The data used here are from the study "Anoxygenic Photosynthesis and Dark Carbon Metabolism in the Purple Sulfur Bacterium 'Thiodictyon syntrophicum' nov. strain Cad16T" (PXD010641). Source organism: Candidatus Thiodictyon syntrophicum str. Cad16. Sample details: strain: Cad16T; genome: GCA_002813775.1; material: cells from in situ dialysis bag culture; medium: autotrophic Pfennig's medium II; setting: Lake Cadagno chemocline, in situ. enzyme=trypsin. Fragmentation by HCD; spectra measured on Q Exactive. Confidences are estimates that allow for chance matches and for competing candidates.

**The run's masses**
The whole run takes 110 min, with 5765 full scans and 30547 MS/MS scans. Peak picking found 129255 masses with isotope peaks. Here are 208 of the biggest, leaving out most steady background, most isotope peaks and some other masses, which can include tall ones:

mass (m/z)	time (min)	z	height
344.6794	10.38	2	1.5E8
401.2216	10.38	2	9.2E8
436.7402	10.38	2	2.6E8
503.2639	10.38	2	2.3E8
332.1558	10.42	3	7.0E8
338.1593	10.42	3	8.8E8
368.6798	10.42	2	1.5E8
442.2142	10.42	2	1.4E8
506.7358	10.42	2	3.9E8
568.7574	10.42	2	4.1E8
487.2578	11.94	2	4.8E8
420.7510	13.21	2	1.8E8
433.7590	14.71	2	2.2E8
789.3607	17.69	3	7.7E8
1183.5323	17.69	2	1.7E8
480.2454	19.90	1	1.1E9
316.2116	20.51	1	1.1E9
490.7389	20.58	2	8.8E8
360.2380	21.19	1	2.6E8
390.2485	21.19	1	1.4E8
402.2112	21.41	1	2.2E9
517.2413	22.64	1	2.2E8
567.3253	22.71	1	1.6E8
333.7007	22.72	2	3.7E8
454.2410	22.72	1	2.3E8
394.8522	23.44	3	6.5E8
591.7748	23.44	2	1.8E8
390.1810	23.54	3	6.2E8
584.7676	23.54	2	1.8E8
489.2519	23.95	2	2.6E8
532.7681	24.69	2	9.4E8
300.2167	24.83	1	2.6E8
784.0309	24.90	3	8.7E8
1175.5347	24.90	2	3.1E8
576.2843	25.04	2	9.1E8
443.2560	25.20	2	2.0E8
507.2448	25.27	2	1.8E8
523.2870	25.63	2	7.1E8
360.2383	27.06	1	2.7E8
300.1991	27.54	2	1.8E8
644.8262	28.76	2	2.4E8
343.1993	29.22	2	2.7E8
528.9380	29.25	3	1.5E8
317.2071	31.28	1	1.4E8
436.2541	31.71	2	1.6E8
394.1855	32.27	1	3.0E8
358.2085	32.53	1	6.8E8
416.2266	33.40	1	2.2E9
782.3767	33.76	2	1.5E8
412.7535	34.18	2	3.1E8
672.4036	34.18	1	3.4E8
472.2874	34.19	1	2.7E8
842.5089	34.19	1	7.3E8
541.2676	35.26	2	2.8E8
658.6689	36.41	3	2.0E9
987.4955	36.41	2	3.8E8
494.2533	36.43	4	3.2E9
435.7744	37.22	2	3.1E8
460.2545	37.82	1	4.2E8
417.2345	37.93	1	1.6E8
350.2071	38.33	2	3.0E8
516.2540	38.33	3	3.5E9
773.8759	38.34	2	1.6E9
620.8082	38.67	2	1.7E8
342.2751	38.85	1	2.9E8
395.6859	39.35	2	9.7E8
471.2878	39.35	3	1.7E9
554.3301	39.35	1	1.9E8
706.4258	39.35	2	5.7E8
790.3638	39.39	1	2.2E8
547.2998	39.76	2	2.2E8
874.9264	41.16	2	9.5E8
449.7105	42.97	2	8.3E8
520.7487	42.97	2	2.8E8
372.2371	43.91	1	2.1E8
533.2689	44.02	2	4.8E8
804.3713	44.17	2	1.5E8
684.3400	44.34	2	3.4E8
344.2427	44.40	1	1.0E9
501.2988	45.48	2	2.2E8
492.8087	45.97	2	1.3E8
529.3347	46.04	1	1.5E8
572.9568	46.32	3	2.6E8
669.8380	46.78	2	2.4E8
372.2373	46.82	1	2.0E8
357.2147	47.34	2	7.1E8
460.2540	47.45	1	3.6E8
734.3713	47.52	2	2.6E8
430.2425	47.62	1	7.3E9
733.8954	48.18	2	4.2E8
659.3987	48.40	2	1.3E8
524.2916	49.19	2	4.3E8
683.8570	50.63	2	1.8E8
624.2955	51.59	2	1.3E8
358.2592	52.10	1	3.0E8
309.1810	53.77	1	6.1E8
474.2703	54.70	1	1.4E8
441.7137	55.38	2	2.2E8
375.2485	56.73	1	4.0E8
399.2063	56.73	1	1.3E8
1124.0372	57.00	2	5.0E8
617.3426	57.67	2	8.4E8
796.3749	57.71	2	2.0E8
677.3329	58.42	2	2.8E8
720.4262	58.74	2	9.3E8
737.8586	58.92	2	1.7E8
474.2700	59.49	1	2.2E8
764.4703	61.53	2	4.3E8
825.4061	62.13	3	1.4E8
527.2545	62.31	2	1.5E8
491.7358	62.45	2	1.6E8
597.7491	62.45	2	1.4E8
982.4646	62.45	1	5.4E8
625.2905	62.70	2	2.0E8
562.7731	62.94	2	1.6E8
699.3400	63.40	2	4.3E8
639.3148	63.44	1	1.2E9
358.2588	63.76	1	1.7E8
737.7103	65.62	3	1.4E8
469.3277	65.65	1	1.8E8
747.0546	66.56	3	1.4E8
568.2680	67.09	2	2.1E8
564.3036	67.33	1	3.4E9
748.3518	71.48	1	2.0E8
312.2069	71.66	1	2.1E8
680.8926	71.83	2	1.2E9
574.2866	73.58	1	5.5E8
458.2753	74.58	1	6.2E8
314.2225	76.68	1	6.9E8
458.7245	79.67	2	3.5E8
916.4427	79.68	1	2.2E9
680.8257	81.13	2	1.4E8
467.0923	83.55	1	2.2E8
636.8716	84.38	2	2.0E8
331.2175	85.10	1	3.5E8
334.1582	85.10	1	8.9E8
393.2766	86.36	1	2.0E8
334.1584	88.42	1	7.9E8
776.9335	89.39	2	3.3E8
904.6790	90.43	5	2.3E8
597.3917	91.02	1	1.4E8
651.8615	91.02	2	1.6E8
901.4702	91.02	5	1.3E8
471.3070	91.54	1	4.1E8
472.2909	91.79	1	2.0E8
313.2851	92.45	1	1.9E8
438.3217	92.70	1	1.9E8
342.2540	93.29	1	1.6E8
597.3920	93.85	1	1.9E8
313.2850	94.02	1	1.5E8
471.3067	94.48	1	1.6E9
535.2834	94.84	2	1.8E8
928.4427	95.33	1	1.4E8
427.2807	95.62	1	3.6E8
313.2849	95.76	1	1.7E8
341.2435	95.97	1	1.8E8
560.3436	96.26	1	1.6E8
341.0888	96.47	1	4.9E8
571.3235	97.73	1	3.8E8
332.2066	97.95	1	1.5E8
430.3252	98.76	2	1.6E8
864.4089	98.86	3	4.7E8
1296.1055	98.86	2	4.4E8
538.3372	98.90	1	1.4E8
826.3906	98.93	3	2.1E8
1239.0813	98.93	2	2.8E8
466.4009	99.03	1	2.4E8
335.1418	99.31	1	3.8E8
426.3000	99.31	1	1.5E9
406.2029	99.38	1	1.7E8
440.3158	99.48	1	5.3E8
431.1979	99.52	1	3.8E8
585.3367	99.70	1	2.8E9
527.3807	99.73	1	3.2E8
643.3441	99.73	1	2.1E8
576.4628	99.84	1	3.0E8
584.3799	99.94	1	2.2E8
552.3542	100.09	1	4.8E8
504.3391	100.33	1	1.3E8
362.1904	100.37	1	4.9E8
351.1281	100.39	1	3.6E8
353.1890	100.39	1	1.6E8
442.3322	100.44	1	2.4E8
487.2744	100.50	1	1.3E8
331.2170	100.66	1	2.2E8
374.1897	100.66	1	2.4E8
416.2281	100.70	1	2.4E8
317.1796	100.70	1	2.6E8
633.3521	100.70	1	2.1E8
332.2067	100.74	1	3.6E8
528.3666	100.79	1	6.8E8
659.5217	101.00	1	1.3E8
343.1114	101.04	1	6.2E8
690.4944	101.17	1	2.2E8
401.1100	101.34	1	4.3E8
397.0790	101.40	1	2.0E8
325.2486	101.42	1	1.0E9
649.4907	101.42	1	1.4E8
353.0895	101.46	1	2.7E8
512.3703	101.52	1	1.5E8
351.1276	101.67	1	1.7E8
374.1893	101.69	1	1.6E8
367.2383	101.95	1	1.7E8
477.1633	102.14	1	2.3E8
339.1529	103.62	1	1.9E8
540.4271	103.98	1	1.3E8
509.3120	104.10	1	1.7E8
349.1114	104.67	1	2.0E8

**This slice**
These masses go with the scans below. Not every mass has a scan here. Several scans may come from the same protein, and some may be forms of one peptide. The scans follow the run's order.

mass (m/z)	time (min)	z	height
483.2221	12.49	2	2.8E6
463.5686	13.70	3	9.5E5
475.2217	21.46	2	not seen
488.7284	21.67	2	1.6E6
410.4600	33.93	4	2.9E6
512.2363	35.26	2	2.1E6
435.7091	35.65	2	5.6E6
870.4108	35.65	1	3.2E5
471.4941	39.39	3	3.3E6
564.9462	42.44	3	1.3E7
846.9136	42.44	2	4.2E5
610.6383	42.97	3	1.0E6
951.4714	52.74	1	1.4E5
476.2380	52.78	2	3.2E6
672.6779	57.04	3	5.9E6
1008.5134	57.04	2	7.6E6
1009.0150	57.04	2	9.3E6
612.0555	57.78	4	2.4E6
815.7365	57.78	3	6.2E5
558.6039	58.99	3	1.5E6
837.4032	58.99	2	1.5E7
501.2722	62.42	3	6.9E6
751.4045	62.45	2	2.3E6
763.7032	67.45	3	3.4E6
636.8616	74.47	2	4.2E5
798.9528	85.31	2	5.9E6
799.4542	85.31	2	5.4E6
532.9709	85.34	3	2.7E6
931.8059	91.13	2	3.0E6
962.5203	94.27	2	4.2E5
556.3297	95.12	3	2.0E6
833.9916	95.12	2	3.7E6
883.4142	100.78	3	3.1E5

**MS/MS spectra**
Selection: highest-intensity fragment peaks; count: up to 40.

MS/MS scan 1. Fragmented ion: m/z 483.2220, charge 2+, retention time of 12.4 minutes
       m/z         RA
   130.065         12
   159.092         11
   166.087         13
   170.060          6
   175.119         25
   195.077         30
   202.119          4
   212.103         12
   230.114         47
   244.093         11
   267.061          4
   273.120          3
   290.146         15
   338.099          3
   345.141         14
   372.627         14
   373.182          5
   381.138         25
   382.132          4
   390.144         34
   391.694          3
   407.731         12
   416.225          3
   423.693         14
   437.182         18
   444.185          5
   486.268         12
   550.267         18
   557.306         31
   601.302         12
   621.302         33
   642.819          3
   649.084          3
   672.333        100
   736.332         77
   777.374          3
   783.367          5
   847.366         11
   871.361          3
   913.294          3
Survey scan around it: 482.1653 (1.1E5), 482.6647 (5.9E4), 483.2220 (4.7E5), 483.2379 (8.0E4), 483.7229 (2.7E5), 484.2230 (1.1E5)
Proposed peptide: TQDALM(ox)DR [near certain, 99%]
Source protein: Gas vesicle protein GvpN (THSYN_18695, A0A2K8UB48, Candidatus Thiodictyon)
Matched peaks: 175.119 [y1+], 202.119 [a2+], 212.103 [b2-H2O+], 230.114 [b2+], 244.093 [internal-QD], 273.120 [y2-NH3+], 290.146 [y2+], 345.141 [b3+], 373.182 [y3-CH4SO+], 423.693 [y7-H2O++], 437.182 [y3+], 486.268 [y4-CH4SO+], 550.267 [y4+], 557.306 [y5-CH4SO+], 621.302 [y5+], 672.333 [y6-CH4SO+], 736.332 [y6+], 847.366 [y7-NH3+]

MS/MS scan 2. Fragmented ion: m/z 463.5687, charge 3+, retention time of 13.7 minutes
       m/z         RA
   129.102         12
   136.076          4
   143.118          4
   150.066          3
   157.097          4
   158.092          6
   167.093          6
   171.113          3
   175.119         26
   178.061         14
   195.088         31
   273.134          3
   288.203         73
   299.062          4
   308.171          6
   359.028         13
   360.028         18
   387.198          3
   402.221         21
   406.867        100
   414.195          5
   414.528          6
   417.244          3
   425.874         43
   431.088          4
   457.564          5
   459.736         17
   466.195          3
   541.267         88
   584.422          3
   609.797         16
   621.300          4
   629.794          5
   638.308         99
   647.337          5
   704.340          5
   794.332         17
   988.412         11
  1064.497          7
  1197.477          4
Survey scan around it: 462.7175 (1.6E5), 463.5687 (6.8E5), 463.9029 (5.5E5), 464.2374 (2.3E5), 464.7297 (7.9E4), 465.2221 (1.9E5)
Proposed peptide: IGHYDRETEIR [near certain, 99%]
Source protein: Gas vesicle protein GvpN (THSYN_18695, A0A2K8UB48, Candidatus Thiodictyon)
Matched peaks: 136.076 [immonium Y], 143.118 [a2+], 158.092 [y1-NH3+], 167.093 [internal-GH-CO], 171.113 [b2+], 175.119 [y1+], 195.088 [internal-GH], 288.203 [y2+], 308.171 [b3+], 387.198 [internal-RET], 402.221 [y6++], 406.867 [y9+++], 417.244 [y3+], 425.874 [y10+++], 457.564 [precursor-H2O+++], 459.736 [y7++], 541.267 [y8++], 609.797 [y9++], 629.794 [y10-NH3++], 638.308 [y10++], 647.337 [y5+], 1064.497 [y8-NH3+]

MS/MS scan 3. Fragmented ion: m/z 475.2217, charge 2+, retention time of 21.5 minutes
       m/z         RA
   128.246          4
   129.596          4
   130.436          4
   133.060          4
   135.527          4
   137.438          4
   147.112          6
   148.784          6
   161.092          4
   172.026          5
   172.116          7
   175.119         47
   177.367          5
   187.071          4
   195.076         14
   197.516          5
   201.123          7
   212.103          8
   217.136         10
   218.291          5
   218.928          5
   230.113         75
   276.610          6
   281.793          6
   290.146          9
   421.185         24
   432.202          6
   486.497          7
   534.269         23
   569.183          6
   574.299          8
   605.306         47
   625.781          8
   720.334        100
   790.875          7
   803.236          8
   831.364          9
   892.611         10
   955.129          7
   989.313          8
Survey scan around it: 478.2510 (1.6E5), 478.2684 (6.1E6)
Relative to scan 1, the neutral mass is about 16.00 Da lighter. The peaks in common include scan 1's b2+, y1+ and y2+. Shifted by that mass: that scan's y3+ to 421.185, y4+ to 534.269, y5+ to 605.306, y6+ to 720.334.
Proposed peptide: TQDALMDR [very likely, 90%]
Source protein: Gas vesicle protein GvpN (THSYN_18695, A0A2K8UB48, Candidatus Thiodictyon)
Matched peaks: 175.119 [y1+], 187.071 [internal-DA], 212.103 [b2-H2O+], 230.113 [b2+], 290.146 [y2+], 421.185 [y3+], 534.269 [y4+], 605.306 [y5+], 720.334 [y6+], 831.364 [y7-NH3+]

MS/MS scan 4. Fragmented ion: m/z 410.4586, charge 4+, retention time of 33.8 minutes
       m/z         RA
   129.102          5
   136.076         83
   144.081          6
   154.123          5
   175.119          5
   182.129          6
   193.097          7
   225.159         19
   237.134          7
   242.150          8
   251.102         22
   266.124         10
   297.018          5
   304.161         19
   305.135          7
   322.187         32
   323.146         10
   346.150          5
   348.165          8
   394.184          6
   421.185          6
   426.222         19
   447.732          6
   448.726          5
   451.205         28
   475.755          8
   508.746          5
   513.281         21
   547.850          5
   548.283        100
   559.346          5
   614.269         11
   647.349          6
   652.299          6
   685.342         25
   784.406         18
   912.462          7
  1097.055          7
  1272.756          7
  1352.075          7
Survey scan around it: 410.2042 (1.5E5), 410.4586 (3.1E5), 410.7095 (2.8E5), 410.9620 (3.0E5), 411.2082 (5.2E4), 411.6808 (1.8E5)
Proposed peptide: HQGAGYLQVHPEFR [near certain, 99%]
Source protein: Gas vesicle protein GvpN (THSYN_18695, A0A2K8UB48, Candidatus Thiodictyon)
Matched peaks: 136.076 [immonium Y], 175.119 [y1+], 237.134 [internal-VH], 242.150 [internal-LQ], 266.124 [b2+], 305.135 [b3-H2O+], 322.187 [y2+], 323.146 [b3+], 394.184 [b4+], 447.732 [y7-H2O++], 451.205 [b5+], 513.281 [y8++], 548.283 [y4+], 614.269 [b6+], 685.342 [y5+], 784.406 [y6+], 912.462 [y7+]

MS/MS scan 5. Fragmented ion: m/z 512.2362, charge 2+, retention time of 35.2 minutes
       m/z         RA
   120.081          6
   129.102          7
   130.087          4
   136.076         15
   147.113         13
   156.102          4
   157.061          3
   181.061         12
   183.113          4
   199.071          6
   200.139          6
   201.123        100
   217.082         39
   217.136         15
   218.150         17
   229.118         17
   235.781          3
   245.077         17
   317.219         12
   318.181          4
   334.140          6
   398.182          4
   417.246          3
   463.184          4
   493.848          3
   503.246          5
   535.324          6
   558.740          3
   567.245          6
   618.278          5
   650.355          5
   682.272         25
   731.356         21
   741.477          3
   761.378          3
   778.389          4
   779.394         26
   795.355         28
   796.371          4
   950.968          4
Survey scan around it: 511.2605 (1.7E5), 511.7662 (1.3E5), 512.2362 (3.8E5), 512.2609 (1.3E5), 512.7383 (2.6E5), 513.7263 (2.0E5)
Proposed peptide: DILDM(ox)DSAK [near certain, 99%]
Source protein: Gas vesicle protein GvpN (THSYN_18695, A0A2K8UB48, Candidatus Thiodictyon)
Matched peaks: 129.102 [y1-H2O+], 130.087 [y1-NH3+], 147.113 [y1+], 200.139 [y2-H2O+], 201.123 [a2+], 218.150 [y2+], 229.118 [b2+], 398.182 [y7++], 503.246 [y5-CH4SO+], 567.245 [y5+], 618.278 [y6-CH4SO+], 682.272 [y6+], 731.356 [y7-CH4SO+], 795.355 [y7+]

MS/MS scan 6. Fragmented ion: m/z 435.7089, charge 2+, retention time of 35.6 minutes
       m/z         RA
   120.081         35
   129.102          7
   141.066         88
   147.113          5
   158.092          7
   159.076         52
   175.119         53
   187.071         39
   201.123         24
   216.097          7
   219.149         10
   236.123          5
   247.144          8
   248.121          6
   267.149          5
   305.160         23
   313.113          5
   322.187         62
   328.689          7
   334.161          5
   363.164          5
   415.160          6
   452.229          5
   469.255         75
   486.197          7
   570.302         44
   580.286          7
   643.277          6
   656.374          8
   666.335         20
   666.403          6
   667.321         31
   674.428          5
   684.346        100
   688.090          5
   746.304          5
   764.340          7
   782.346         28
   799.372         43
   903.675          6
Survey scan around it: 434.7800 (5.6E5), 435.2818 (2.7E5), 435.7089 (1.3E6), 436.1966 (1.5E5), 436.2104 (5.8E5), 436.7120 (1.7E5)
Proposed peptide: ADNTFFR [near certain, 99%]
Source protein: Gas vesicle protein GvpN (THSYN_18695, A0A2K8UB48, Candidatus Thiodictyon)
Matched peaks: 120.081 [immonium F], 158.092 [y1-NH3+], 159.076 [a2+], 175.119 [y1+], 187.071 [b2+], 216.097 [internal-NT], 305.160 [y2-NH3+], 322.187 [y2+], 334.161 [y5-NH3++], 363.164 [internal-NTF], 452.229 [y3-NH3+], 469.255 [y3+], 570.302 [y4+], 666.335 [y5-H2O+], 667.321 [y5-NH3+], 684.346 [y5+], 782.346 [y6-NH3+], 799.372 [y6+]

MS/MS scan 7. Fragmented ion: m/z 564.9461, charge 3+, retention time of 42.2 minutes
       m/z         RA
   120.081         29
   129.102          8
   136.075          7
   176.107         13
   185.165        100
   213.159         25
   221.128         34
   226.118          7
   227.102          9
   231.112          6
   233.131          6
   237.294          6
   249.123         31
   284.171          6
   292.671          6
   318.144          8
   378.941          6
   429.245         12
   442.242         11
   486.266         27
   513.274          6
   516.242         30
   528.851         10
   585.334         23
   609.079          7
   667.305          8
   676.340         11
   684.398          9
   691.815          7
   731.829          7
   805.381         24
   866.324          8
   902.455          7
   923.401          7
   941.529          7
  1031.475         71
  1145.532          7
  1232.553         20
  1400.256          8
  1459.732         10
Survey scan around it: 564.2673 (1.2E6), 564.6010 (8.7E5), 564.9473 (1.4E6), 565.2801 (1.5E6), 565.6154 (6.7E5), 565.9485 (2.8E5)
Proposed peptide: VIFTSNPEEYAGTHK [near certain, 99%]
Source protein: Gas vesicle protein GvpN (THSYN_18695, A0A2K8UB48, Candidatus Thiodictyon)
Matched peaks: 120.081 [immonium F], 129.102 [y1-H2O+], 136.075 [immonium Y], 185.165 [a2+], 213.159 [b2+], 221.128 [internal-FT-CO], 227.102 [internal-PE], 231.112 [internal-FT-H2O], 249.123 [internal-FT], 284.171 [y2+], 442.242 [y4+], 513.274 [y5+], 516.242 [y9++], 667.305 [y12++], 676.340 [y6+], 731.829 [y13-H2O++], 805.381 [y7+], 1031.475 [y9+], 1232.553 [y11+]
Likely also present: GWGM(ox)DTSNAAVVGPANK [z=3] - 429.245 [y4+], 486.266 [y5+], 585.334 [y6+], 684.398 [y7+]

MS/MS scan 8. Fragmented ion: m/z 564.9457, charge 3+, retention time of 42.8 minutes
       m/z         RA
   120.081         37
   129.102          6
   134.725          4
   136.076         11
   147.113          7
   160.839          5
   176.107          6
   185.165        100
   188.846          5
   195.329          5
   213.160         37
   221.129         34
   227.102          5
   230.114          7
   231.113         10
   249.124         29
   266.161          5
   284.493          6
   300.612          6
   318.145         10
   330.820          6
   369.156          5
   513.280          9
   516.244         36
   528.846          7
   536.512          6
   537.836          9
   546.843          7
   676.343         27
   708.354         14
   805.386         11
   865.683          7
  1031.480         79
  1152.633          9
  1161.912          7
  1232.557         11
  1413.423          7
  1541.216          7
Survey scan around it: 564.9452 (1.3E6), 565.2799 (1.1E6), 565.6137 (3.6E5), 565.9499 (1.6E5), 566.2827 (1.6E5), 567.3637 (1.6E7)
Same precursor as scan 7. The peaks in common include that scan's b2+, y5+, y6+, y7+, y9+, y9++ and y11+.
Proposed peptide: VIFTSNPEEYAGTHK [near certain, 99%]
Source protein: Gas vesicle protein GvpN (THSYN_18695, A0A2K8UB48, Candidatus Thiodictyon)
Matched peaks: 120.081 [immonium F], 129.102 [y1-H2O+], 136.076 [immonium Y], 147.113 [y1+], 185.165 [a2+], 213.160 [b2+], 221.129 [internal-FT-CO], 227.102 [internal-PE], 230.114 [internal-AGT], 231.113 [internal-FT-H2O], 249.124 [internal-FT], 266.161 [y2-H2O+], 513.280 [y5+], 516.244 [y9++], 676.343 [y6+], 805.386 [y7+], 1031.480 [y9+], 1232.557 [y11+]

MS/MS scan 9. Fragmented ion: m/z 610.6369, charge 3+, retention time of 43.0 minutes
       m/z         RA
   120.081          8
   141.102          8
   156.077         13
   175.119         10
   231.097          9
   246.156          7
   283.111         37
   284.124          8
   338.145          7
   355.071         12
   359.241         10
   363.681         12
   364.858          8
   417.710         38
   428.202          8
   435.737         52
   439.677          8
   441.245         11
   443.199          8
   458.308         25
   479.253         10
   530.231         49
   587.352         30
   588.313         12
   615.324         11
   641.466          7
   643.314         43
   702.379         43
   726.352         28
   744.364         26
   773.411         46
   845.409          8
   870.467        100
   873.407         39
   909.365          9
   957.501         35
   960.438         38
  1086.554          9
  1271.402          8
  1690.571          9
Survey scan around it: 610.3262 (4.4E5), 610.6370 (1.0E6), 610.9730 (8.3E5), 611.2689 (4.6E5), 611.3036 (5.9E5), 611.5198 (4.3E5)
Proposed peptide: RDGNSLTESPADEVIAR [near certain, 99%]
Source protein: Gas vesicle protein GvpN (THSYN_18695, A0A2K8UB48, Candidatus Thiodictyon)
Matched peaks: 156.077 [b3-H2O++], 175.119 [y1+], 231.097 [internal-TE], 246.156 [y2+], 284.124 [internal-PAD], 359.241 [y3+], 363.681 [b7-H2O++], 428.202 [b8-H2O++], 435.737 [y8++], 443.199 [b4+], 458.308 [y4+], 479.253 [y9++], 530.231 [b5+], 587.352 [y5+], 615.324 [a6+], 643.314 [b6+], 702.379 [y6+], 726.352 [b7-H2O+], 744.364 [b7+], 773.411 [y7+], 845.409 [a8+], 870.467 [y8+], 873.407 [b8+], 957.501 [y9+], 960.438 [b9+]

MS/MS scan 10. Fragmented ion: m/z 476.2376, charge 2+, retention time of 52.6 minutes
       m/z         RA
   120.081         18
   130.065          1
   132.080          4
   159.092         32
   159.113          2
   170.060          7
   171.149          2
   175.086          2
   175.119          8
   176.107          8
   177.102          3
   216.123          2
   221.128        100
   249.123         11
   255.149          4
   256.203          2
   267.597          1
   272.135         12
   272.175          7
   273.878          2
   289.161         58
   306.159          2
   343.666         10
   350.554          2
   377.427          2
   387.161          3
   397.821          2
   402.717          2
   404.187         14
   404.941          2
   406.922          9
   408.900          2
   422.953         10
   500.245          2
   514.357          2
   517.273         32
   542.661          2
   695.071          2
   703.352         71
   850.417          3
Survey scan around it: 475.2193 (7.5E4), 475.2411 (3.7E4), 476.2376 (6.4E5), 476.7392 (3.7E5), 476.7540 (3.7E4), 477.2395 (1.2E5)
Proposed peptide: TFWIDNR [near certain, 99%]
Source protein: Gas vesicle protein GvpN (THSYN_18695, A0A2K8UB48, Candidatus Thiodictyon)
Matched peaks: 120.081 [immonium F], 159.092 [immonium W], 175.119 [y1+], 221.128 [a2+], 249.123 [b2+], 272.135 [y2-NH3+], 289.161 [y2+], 343.666 [y5-NH3++], 387.161 [y3-NH3+], 404.187 [y3+], 500.245 [y4-NH3+], 517.273 [y4+], 703.352 [y5+], 850.417 [y6+]

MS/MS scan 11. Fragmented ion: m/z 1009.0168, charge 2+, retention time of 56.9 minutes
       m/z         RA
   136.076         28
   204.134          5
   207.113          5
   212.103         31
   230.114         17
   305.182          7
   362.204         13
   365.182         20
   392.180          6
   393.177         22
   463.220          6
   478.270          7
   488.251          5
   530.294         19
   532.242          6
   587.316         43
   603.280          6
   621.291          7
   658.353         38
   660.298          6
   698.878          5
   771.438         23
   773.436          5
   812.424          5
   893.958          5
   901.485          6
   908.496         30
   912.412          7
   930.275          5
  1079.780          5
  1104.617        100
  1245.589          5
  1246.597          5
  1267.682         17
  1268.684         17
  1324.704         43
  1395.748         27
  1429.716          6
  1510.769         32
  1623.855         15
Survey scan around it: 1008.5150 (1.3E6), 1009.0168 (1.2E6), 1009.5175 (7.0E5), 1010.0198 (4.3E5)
Proposed peptide: ASAYLDAGYPVHLAGPAGTGK at M+1 [near certain, 99%]
Source protein: Gas vesicle protein GvpN (THSYN_18695, A0A2K8UB48, Candidatus Thiodictyon)
Matched peaks: 136.076 [immonium Y], 204.134 [y2+], 212.103 [b3-H2O+], 230.114 [b3+], 305.182 [y3+], 362.204 [y4+], 365.182 [a4+], 392.180 [internal-YLD], 393.177 [b4+], 463.220 [internal-AYLD], 488.251 [b5-H2O+], 530.294 [y6+], 587.316 [y7+], 603.280 [b6-H2O+], 621.291 [b6+], 658.353 [y8+], 771.438 [y9+], 812.424 [y17++], 893.958 [y18++], 908.496 [y10+], 912.412 [b9+], 1104.617 [y12+], 1245.589 [b12+], 1246.597 [b12+ isotope], 1267.682 [y13+], 1268.684 [y13+ isotope], 1324.704 [y14+], 1395.748 [y15+], 1429.716 [b14+], 1510.769 [y16+], 1623.855 [y17+]

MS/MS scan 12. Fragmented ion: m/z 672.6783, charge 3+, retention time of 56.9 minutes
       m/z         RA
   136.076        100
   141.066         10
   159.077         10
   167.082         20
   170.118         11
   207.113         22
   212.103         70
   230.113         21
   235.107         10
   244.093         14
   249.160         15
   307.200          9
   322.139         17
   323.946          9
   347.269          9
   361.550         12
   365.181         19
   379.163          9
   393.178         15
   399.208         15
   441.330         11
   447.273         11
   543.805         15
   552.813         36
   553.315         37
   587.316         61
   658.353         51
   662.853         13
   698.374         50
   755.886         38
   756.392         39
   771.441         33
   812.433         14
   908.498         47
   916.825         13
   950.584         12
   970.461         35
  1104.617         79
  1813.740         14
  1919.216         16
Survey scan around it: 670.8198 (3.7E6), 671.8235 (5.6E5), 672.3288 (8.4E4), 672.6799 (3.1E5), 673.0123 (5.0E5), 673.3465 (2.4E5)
Proposed peptide: ASAYLDAGYPVHLAGPAGTGK [near certain, 99%]
Source protein: Gas vesicle protein GvpN (THSYN_18695, A0A2K8UB48, Candidatus Thiodictyon)
Matched peaks: 136.076 [immonium Y], 141.066 [b2-H2O+], 159.077 [b2+], 207.113 [internal-AY-CO], 212.103 [b3-H2O+], 230.113 [b3+], 235.107 [internal-AY], 244.093 [internal-DAG], 322.139 [internal-SAY], 365.181 [a4+], 393.178 [b4+], 447.273 [internal-PVHL], 543.805 [y12-H2O++], 552.813 [y12++], 553.315 [y12++ isotope], 587.316 [y7+], 658.353 [y8+], 662.853 [y14++], 698.374 [y15++], 755.886 [y16++], 756.392 [y16++ isotope], 771.441 [y9+], 812.433 [y17++], 908.498 [y10+], 1104.617 [y12+]

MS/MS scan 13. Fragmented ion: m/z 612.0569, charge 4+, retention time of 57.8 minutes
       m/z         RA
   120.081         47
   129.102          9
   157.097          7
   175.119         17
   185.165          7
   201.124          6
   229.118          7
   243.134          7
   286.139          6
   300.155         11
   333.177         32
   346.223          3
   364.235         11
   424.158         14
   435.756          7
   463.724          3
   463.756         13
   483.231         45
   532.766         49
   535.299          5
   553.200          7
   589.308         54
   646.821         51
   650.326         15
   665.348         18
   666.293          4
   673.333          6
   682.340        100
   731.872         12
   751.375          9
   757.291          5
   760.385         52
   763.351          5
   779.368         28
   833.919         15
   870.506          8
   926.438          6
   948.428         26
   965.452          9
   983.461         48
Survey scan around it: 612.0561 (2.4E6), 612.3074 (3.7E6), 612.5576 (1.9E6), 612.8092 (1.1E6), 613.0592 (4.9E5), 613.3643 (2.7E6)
Proposed peptide: LIHGNDEFGVADLVGQDNGYRR [very likely, 90%]
Source protein: Gas vesicle protein GvpN (THSYN_18695, A0A2K8UB48, Candidatus Thiodictyon)
Matched peaks: 120.081 [immonium F], 129.102 [internal-GV-CO], 157.097 [internal-GV], 175.119 [y1+], 201.124 [internal-DL-CO], 229.118 [internal-DL], 286.139 [internal-VAD], 300.155 [internal-ADL], 333.177 [y5++], 346.223 [b3-H2O+], 364.235 [b3+], 424.158 [internal-HGND], 463.724 [b8++], 483.231 [y8++], 532.766 [y9++], 535.299 [b5+], 589.308 [y10++], 646.821 [y11++], 650.326 [b6+], 665.348 [y5+], 673.333 [y12-H2O++], 682.340 [y12++], 731.872 [y13++], 751.375 [y14-H2O++], 760.385 [y14++], 763.351 [y6-NH3+], 779.368 [b7+], 833.919 [y15++], 926.438 [b8+], 948.428 [y8-NH3+], 965.452 [y8+], 983.461 [b9+]

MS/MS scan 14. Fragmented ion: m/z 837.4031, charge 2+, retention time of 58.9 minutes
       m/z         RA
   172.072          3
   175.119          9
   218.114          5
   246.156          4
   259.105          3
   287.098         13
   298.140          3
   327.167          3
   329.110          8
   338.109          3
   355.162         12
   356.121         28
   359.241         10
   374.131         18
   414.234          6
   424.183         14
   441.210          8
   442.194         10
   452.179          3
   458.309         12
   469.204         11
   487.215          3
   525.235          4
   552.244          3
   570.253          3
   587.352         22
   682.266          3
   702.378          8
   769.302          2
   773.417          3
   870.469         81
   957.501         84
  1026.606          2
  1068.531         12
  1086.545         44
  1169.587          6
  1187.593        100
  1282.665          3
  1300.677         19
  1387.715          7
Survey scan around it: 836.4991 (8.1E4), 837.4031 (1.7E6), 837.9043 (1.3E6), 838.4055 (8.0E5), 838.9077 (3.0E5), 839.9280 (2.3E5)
Against scan 9, this peptide measures about 156.10 Da lighter. The peaks in common include that scan's y2+, y3+, y4+, y5+, y6+, y7+, y8+ and y9+. Shifted by that mass: that scan's b4+ to 287.098 (b3+ here), b5+ to 374.131 (b4+ here), b6+ to 487.215 (b5+ here).
Proposed peptide: DGNSLTESPADEVIAR [near certain, 99%]
Source protein: Gas vesicle protein GvpN (THSYN_18695, A0A2K8UB48, Candidatus Thiodictyon)
Matched peaks: 172.072 [internal-GN], 175.119 [y1+], 246.156 [y2+], 259.105 [a3+], 287.098 [b3+], 356.121 [b4-H2O+], 359.241 [y3+], 374.131 [b4+], 458.309 [y4+], 469.204 [b5-H2O+], 487.215 [b5+], 570.253 [b6-H2O+], 587.352 [y5+], 702.378 [y6+], 773.417 [y7+], 870.469 [y8+], 957.501 [y9+], 1068.531 [y10-H2O+], 1086.545 [y10+], 1169.587 [y11-H2O+], 1187.593 [y11+], 1282.665 [y12-H2O+], 1300.677 [y12+], 1387.715 [y13+]

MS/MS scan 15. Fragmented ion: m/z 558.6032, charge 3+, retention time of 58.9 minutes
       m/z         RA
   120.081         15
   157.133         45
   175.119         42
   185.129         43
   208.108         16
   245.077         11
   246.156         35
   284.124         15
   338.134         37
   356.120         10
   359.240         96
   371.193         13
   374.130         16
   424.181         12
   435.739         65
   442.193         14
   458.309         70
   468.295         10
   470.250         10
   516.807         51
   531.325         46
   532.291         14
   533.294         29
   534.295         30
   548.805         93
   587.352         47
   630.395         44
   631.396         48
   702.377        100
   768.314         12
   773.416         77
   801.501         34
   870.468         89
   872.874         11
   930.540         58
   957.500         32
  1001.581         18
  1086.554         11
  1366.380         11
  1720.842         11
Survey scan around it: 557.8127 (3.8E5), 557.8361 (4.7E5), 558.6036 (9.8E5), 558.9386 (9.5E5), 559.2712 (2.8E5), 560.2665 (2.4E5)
Same neutral mass as scan 14, at another charge and at about the same time. The peaks in common include scan 14's y2+, y3+, y4+, y5+, y6+, y7+, y8+ and y9+.
Proposed peptide: DGNSLTESPADEVIAR [near certain, 99%]
Source protein: Gas vesicle protein GvpN (THSYN_18695, A0A2K8UB48, Candidatus Thiodictyon)
Matched peaks: 157.133 [internal-IA-CO], 175.119 [y1+], 185.129 [internal-IA], 245.077 [internal-DE], 246.156 [y2+], 284.124 [internal-PAD], 356.120 [b4-H2O+], 359.240 [y3+], 374.130 [b4+], 435.739 [y8++], 458.309 [y4+], 470.250 [y9-H2O++], 587.352 [y5+], 702.377 [y6+], 773.416 [y7+], 870.468 [y8+], 957.500 [y9+]

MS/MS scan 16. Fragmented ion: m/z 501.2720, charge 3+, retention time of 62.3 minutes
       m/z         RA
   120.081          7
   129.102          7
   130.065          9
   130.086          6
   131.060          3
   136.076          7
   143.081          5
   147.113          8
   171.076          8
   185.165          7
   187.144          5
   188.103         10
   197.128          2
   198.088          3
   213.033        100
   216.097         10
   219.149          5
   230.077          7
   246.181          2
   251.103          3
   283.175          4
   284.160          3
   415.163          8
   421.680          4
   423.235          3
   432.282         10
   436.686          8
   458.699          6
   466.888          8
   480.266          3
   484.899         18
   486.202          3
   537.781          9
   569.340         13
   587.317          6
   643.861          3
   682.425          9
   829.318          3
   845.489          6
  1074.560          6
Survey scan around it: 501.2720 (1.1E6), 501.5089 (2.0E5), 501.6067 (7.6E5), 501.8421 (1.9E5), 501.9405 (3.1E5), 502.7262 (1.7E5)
Proposed peptide: NTLVDNYIHSVVK [near certain, 99%]
Source protein: Gas vesicle protein GvpN (THSYN_18695, A0A2K8UB48, Candidatus Thiodictyon)
Matched peaks: 129.102 [y1-H2O+], 130.086 [y1-NH3+], 136.076 [immonium Y], 147.113 [y1+], 188.103 [a2+], 198.088 [b2-H2O+], 216.097 [b2+], 246.181 [y2+], 423.235 [internal-HSVV], 432.282 [y4+], 480.266 [y8++], 537.781 [y9++], 569.340 [y5+], 587.317 [y10++], 643.861 [y11++], 682.425 [y6+], 845.489 [y7+], 1074.560 [y9+]

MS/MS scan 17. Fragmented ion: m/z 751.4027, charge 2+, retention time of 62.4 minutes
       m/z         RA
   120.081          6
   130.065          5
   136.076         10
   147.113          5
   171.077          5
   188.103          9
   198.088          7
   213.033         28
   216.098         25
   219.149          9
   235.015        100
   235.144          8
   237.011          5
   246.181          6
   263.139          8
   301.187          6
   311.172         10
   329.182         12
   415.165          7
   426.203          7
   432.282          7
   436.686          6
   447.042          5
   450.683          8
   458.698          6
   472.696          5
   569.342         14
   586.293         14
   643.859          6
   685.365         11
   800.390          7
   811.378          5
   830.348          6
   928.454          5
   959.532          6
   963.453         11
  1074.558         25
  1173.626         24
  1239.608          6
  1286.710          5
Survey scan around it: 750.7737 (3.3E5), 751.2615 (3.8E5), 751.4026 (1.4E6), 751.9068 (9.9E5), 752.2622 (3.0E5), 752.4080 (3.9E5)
The same neutral mass as scan 16, in a different charge state and at about the same time. The peaks in common include that scan's b2+, y1+, y2+, y4+, y5+, y9+ and y11++.
Proposed peptide: NTLVDNYIHSVVK [near certain, 99%]
Source protein: Gas vesicle protein GvpN (THSYN_18695, A0A2K8UB48, Candidatus Thiodictyon)
Matched peaks: 136.076 [immonium Y], 147.113 [y1+], 188.103 [a2+], 198.088 [b2-H2O+], 216.098 [b2+], 246.181 [y2+], 301.187 [a3+], 311.172 [b3-H2O+], 329.182 [b3+], 432.282 [y4+], 569.342 [y5+], 643.859 [y11++], 959.532 [y8+], 1074.558 [y9+], 1173.626 [y10+], 1239.608 [b11-NH3+], 1286.710 [y11+]

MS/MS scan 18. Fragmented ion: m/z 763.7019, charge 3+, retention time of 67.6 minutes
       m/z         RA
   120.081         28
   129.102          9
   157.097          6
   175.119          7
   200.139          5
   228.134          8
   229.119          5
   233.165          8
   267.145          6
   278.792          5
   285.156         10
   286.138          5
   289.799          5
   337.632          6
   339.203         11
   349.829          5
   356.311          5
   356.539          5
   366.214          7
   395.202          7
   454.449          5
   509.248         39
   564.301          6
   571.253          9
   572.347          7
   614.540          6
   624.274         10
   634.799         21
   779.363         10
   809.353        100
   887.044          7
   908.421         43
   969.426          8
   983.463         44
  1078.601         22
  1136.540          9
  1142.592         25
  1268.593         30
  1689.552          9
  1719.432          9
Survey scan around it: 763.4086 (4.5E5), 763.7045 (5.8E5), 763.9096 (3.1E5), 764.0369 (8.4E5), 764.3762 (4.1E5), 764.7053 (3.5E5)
Relative to scan 13, the neutral mass is about 156.11 Da lighter. Shared peaks include scan 13's b7+, b9+ and y1+. Shifted by that mass: that scan's y8+ to 809.353 (y7+ here).
Proposed peptide: LIHGNDEFGVADLVGQDNGYR [near certain, 99%]
Source protein: Gas vesicle protein GvpN (THSYN_18695, A0A2K8UB48, Candidatus Thiodictyon)
Matched peaks: 120.081 [immonium F], 129.102 [internal-GV-CO], 157.097 [internal-GV], 175.119 [y1+], 228.134 [internal-GVA], 229.119 [internal-DL], 285.156 [internal-VGQ], 286.138 [internal-VAD], 395.202 [y3+], 509.248 [y4+], 624.274 [y5+], 634.799 [b12++], 779.363 [b7+], 809.353 [y7+], 908.421 [y8+], 983.463 [b9+], 1136.540 [y10+], 1268.593 [b12+]

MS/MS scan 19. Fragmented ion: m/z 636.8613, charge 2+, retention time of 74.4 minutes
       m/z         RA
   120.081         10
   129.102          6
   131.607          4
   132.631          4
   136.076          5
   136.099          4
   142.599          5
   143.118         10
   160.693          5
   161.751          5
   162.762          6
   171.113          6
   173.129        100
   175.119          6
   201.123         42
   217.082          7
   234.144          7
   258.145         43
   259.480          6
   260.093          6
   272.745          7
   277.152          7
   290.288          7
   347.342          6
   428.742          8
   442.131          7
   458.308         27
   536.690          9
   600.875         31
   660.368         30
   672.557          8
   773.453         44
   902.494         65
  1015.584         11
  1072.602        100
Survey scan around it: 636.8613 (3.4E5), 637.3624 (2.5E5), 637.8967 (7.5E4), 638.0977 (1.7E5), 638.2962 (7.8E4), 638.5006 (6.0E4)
Proposed peptide: TVGIEISDLGIR [near certain, 99%]
Source protein: Ubiquinone biosynthesis accessory factor UbiT (ubiT, A0A2K8U6W9, Candidatus Thiodictyon)
Matched peaks: 143.118 [internal-GI-CO], 171.113 [internal-GI], 173.129 [a2+], 175.119 [y1+], 201.123 [b2+], 258.145 [b3+], 458.308 [y4+], 660.368 [y6+], 773.453 [y7+], 902.494 [y8+], 1015.584 [y9+], 1072.602 [y10+]

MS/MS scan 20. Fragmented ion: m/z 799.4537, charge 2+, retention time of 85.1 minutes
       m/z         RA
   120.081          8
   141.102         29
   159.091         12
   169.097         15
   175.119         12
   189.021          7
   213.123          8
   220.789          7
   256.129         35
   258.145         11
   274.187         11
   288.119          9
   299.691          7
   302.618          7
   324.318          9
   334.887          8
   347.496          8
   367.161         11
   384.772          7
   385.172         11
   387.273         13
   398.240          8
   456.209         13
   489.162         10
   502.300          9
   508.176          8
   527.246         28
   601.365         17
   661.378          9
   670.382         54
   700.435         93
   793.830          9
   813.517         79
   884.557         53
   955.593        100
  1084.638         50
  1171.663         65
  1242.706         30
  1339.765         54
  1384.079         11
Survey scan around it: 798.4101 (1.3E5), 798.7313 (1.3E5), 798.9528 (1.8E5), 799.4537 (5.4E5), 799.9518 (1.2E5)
Proposed peptide: SGLPASEAAIVVDIVR at M+1 [near certain, 99%]
Source protein: a variant or close relative of Gas vesicle protein GvpN (THSYN_18695, A0A2K8UB48, Candidatus Thiodictyon)
Matched peaks: 141.102 [internal-PA-CO], 169.097 [internal-PA], 175.119 [y1+], 256.129 [internal-PAS], 258.145 [b3+], 274.187 [y2+], 288.119 [internal-ASE], 385.172 [internal-PASE], 387.273 [y3+], 456.209 [internal-PASEA], 502.300 [y4+], 527.246 [internal-PASEAA], 601.365 [y5+], 661.378 [y13-H2O++], 670.382 [y13++], 700.435 [y6+], 813.517 [y7+], 884.557 [y8+], 955.593 [y9+], 1084.638 [y10+], 1171.663 [y11+], 1242.706 [y12+], 1339.765 [y13+]

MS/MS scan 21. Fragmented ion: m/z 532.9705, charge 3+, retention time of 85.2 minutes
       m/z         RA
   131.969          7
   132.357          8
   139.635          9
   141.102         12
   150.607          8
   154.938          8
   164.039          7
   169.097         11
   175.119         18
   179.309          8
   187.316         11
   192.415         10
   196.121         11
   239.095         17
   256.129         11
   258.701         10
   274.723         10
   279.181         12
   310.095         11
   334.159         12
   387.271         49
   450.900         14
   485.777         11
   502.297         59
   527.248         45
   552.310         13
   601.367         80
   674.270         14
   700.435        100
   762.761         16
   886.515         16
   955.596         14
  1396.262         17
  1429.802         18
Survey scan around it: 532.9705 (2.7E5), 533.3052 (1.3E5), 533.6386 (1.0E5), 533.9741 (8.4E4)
Proposed peptide: SGLPASEAAIVVDIVR [very likely, 90%]
Source protein: a variant or close relative of Gas vesicle protein GvpN (THSYN_18695, A0A2K8UB48, Candidatus Thiodictyon)
Matched peaks: 141.102 [internal-PA-CO], 169.097 [internal-PA], 175.119 [y1+], 256.129 [internal-PAS], 387.271 [y3+], 502.297 [y4+], 527.248 [internal-PASEAA], 601.367 [y5+], 700.435 [y6+], 955.596 [y9+]

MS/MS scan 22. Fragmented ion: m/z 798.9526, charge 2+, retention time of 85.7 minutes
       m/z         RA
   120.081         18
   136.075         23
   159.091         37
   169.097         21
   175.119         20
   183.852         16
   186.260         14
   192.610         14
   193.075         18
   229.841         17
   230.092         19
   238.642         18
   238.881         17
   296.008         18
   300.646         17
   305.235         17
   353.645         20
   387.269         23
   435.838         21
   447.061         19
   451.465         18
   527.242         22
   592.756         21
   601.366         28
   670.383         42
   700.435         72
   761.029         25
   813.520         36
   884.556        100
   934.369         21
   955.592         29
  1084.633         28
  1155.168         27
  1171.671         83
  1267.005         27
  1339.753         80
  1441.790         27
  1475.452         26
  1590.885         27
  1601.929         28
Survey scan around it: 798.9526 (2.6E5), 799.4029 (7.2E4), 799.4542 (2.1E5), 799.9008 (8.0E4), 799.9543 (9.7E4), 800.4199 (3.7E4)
Same neutral mass as scan 21, in a different charge state. The peaks in common include scan 21's y1+, y3+, y5+, y6+ and y9+.
Proposed peptide: SGLPASEAAIVVDIVR [near certain, 99%]
Source protein: a variant or close relative of Gas vesicle protein GvpN (THSYN_18695, A0A2K8UB48, Candidatus Thiodictyon)
Matched peaks: 169.097 [internal-PA], 175.119 [y1+], 387.269 [y3+], 527.242 [internal-PASEAA], 601.366 [y5+], 670.383 [y13++], 700.435 [y6+], 813.520 [y7+], 884.556 [y8+], 955.592 [y9+], 1084.633 [y10+], 1171.671 [y11+], 1339.753 [y13+]

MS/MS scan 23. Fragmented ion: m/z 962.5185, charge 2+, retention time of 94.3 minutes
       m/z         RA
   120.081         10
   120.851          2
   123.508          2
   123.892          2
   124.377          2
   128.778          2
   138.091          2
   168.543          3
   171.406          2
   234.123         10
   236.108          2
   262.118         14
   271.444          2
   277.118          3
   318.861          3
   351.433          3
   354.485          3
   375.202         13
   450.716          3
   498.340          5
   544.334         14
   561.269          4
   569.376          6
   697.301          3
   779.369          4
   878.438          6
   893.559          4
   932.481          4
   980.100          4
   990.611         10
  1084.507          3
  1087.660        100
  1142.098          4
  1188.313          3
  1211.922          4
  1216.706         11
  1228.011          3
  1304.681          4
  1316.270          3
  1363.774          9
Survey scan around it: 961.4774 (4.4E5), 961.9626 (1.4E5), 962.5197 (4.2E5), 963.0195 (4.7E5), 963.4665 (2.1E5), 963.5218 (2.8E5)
Proposed peptide: NFLDAFEPPPQVAPLIR [near certain, 99%]
Source protein: Ubiquinone biosynthesis accessory factor UbiT (ubiT, A0A2K8U6W9, Candidatus Thiodictyon)
Matched peaks: 120.081 [immonium F], 234.123 [a2+], 262.118 [b2+], 277.118 [internal-FE], 375.202 [b3+], 498.340 [y4+], 544.334 [y10++], 561.269 [b5+], 569.376 [y5+], 893.559 [y8+], 990.611 [y9+], 1087.660 [y10+], 1216.706 [y11+], 1363.774 [y12+]

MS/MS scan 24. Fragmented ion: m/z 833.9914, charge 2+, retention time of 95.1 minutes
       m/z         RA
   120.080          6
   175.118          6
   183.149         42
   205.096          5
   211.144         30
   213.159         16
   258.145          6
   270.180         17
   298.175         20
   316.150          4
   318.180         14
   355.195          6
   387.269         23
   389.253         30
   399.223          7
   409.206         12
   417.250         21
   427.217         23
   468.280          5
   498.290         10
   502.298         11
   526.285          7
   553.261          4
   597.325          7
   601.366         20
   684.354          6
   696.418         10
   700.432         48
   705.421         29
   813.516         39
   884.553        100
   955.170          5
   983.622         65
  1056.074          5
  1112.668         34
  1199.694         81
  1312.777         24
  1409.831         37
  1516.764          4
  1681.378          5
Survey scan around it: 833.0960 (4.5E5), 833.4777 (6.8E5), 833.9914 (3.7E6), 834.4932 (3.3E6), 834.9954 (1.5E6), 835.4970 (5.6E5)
Proposed peptide: SGLPLSEVAIVVDIVR [near certain, 99%]
Source protein: Gas vesicle protein GvpN (THSYN_18695, A0A2K8UB48, Candidatus Thiodictyon)
Matched peaks: 175.118 [y1+], 183.149 [internal-LP-CO], 211.144 [internal-LP], 213.159 [internal-IV], 258.145 [b3+], 298.175 [internal-PLS], 316.150 [internal-SEV], 355.195 [b4+], 387.269 [y3+], 427.217 [internal-PLSE], 468.280 [b5+], 502.298 [y4+], 526.285 [internal-PLSEV], 597.325 [internal-PLSEVA], 601.366 [y5+], 684.354 [b7+], 696.418 [y13-H2O++], 700.432 [y6+], 705.421 [y13++], 813.516 [y7+], 884.553 [y8+], 983.622 [y9+], 1112.668 [y10+], 1199.694 [y11+], 1312.777 [y12+], 1409.831 [y13+]

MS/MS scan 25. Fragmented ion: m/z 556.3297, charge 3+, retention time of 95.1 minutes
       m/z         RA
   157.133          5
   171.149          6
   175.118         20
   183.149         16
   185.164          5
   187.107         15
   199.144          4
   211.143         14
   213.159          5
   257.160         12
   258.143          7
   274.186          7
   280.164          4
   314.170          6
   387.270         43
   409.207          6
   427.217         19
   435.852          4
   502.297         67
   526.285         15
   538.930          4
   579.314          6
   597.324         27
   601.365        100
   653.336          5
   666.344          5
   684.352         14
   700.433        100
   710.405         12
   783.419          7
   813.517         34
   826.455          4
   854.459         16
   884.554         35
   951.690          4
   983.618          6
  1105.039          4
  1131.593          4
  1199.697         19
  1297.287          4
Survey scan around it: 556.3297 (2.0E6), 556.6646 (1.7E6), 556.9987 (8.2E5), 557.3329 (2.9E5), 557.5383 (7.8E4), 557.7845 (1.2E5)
The same neutral mass as scan 24, in a different charge state and at about the same time. The peaks in common include that scan's y3+, y4+, y5+, y6+, y7+, y8+, y9+ and y11+.
Proposed peptide: SGLPLSEVAIVVDIVR [near certain, 98%]
Source protein: Gas vesicle protein GvpN (THSYN_18695, A0A2K8UB48, Candidatus Thiodictyon)
Matched peaks: 171.149 [internal-VV-CO], 175.118 [y1+], 183.149 [internal-LP-CO], 185.164 [internal-IV-CO], 199.144 [internal-VV], 211.143 [internal-LP], 213.159 [internal-IV], 257.160 [y2-NH3+], 258.143 [b3+], 274.186 [y2+], 314.170 [internal-VVD], 387.270 [y3+], 427.217 [internal-PLSE], 502.297 [y4+], 526.285 [internal-PLSEV], 597.324 [internal-PLSEVA], 601.365 [y5+], 666.344 [b7-H2O+], 684.352 [b7+], 700.433 [y6+], 783.419 [b8+], 813.517 [y7+], 854.459 [b9+], 884.554 [y8+], 983.618 [y9+], 1199.697 [y11+]

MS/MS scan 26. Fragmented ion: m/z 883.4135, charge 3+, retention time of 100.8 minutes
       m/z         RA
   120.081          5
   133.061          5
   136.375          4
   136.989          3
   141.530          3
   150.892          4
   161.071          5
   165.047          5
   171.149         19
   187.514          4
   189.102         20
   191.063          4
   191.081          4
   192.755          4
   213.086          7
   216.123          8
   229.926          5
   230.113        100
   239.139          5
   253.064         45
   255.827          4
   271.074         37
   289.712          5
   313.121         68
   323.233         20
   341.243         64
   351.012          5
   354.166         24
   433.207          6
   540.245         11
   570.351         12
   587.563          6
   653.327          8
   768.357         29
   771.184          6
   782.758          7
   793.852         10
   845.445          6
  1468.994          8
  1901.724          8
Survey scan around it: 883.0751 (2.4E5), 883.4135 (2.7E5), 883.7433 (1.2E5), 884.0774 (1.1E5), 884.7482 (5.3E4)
Proposed peptide: no reliable match

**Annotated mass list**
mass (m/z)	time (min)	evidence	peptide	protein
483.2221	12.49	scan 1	TQDALM(ox)DR	Gas vesicle protein GvpN (A0A2K8UB48)
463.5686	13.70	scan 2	IGHYDRETEIR	Gas vesicle protein GvpN (A0A2K8UB48)
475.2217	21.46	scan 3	TQDALMDR	Gas vesicle protein GvpN (A0A2K8UB48)
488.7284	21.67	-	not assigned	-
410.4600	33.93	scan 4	HQGAGYLQVHPEFR	Gas vesicle protein GvpN (A0A2K8UB48)
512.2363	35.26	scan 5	DILDM(ox)DSAK	Gas vesicle protein GvpN (A0A2K8UB48)
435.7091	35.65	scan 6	ADNTFFR	Gas vesicle protein GvpN (A0A2K8UB48)
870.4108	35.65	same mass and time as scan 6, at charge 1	ADNTFFR	Gas vesicle protein GvpN (A0A2K8UB48)
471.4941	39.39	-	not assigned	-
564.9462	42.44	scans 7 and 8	VIFTSNPEEYAGTHK	Gas vesicle protein GvpN (A0A2K8UB48)
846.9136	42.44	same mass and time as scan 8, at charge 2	VIFTSNPEEYAGTHK	Gas vesicle protein GvpN (A0A2K8UB48)
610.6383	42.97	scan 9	RDGNSLTESPADEVIAR	Gas vesicle protein GvpN (A0A2K8UB48)
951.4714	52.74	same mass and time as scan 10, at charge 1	TFWIDNR	Gas vesicle protein GvpN (A0A2K8UB48)
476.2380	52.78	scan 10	TFWIDNR	Gas vesicle protein GvpN (A0A2K8UB48)
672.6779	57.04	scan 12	ASAYLDAGYPVHLAGPAGTGK	Gas vesicle protein GvpN (A0A2K8UB48)
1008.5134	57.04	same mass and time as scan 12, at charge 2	ASAYLDAGYPVHLAGPAGTGK	Gas vesicle protein GvpN (A0A2K8UB48)
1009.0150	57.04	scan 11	ASAYLDAGYPVHLAGPAGTGK at M+1	Gas vesicle protein GvpN (A0A2K8UB48)
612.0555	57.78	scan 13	LIHGNDEFGVADLVGQDNGYRR	Gas vesicle protein GvpN (A0A2K8UB48)
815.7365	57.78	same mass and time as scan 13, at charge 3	LIHGNDEFGVADLVGQDNGYRR	Gas vesicle protein GvpN (A0A2K8UB48)
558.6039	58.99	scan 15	DGNSLTESPADEVIAR	Gas vesicle protein GvpN (A0A2K8UB48)
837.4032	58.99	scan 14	DGNSLTESPADEVIAR	Gas vesicle protein GvpN (A0A2K8UB48)
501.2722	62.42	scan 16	NTLVDNYIHSVVK	Gas vesicle protein GvpN (A0A2K8UB48)
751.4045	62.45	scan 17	NTLVDNYIHSVVK	Gas vesicle protein GvpN (A0A2K8UB48)
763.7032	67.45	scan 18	LIHGNDEFGVADLVGQDNGYR	Gas vesicle protein GvpN (A0A2K8UB48)
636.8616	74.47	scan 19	TVGIEISDLGIR	ubiT
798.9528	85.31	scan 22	SGLPASEAAIVVDIVR	a variant or close relative of Gas vesicle protein GvpN (A0A2K8UB48)
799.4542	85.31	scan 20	SGLPASEAAIVVDIVR at M+1	a variant or close relative of Gas vesicle protein GvpN (A0A2K8UB48)
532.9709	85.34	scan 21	SGLPASEAAIVVDIVR	a variant or close relative of Gas vesicle protein GvpN (A0A2K8UB48)
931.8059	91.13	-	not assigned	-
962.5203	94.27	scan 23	NFLDAFEPPPQVAPLIR	ubiT
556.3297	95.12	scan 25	SGLPLSEVAIVVDIVR	Gas vesicle protein GvpN (A0A2K8UB48)
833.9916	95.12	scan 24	SGLPLSEVAIVVDIVR	Gas vesicle protein GvpN (A0A2K8UB48)
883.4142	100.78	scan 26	not assigned	-

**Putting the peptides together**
- Scans 1, 2, 3, 4, 5, 6, 7, 8, 9, 10, 11, 12, 13, 14, 15, 16, 17, 18, 20, 21, 22, 24 and 25: 15 peptides of Gas vesicle protein GvpN (THSYN_18695, A0A2K8UB48, Candidatus Thiodictyon) or of its close relatives.
- Scans 19 and 23: 2 peptides of Ubiquinone biosynthesis accessory factor UbiT (ubiT, A0A2K8U6W9, Candidatus Thiodictyon). These scans cover residues 51-62 and 125-141 of its 159 residues.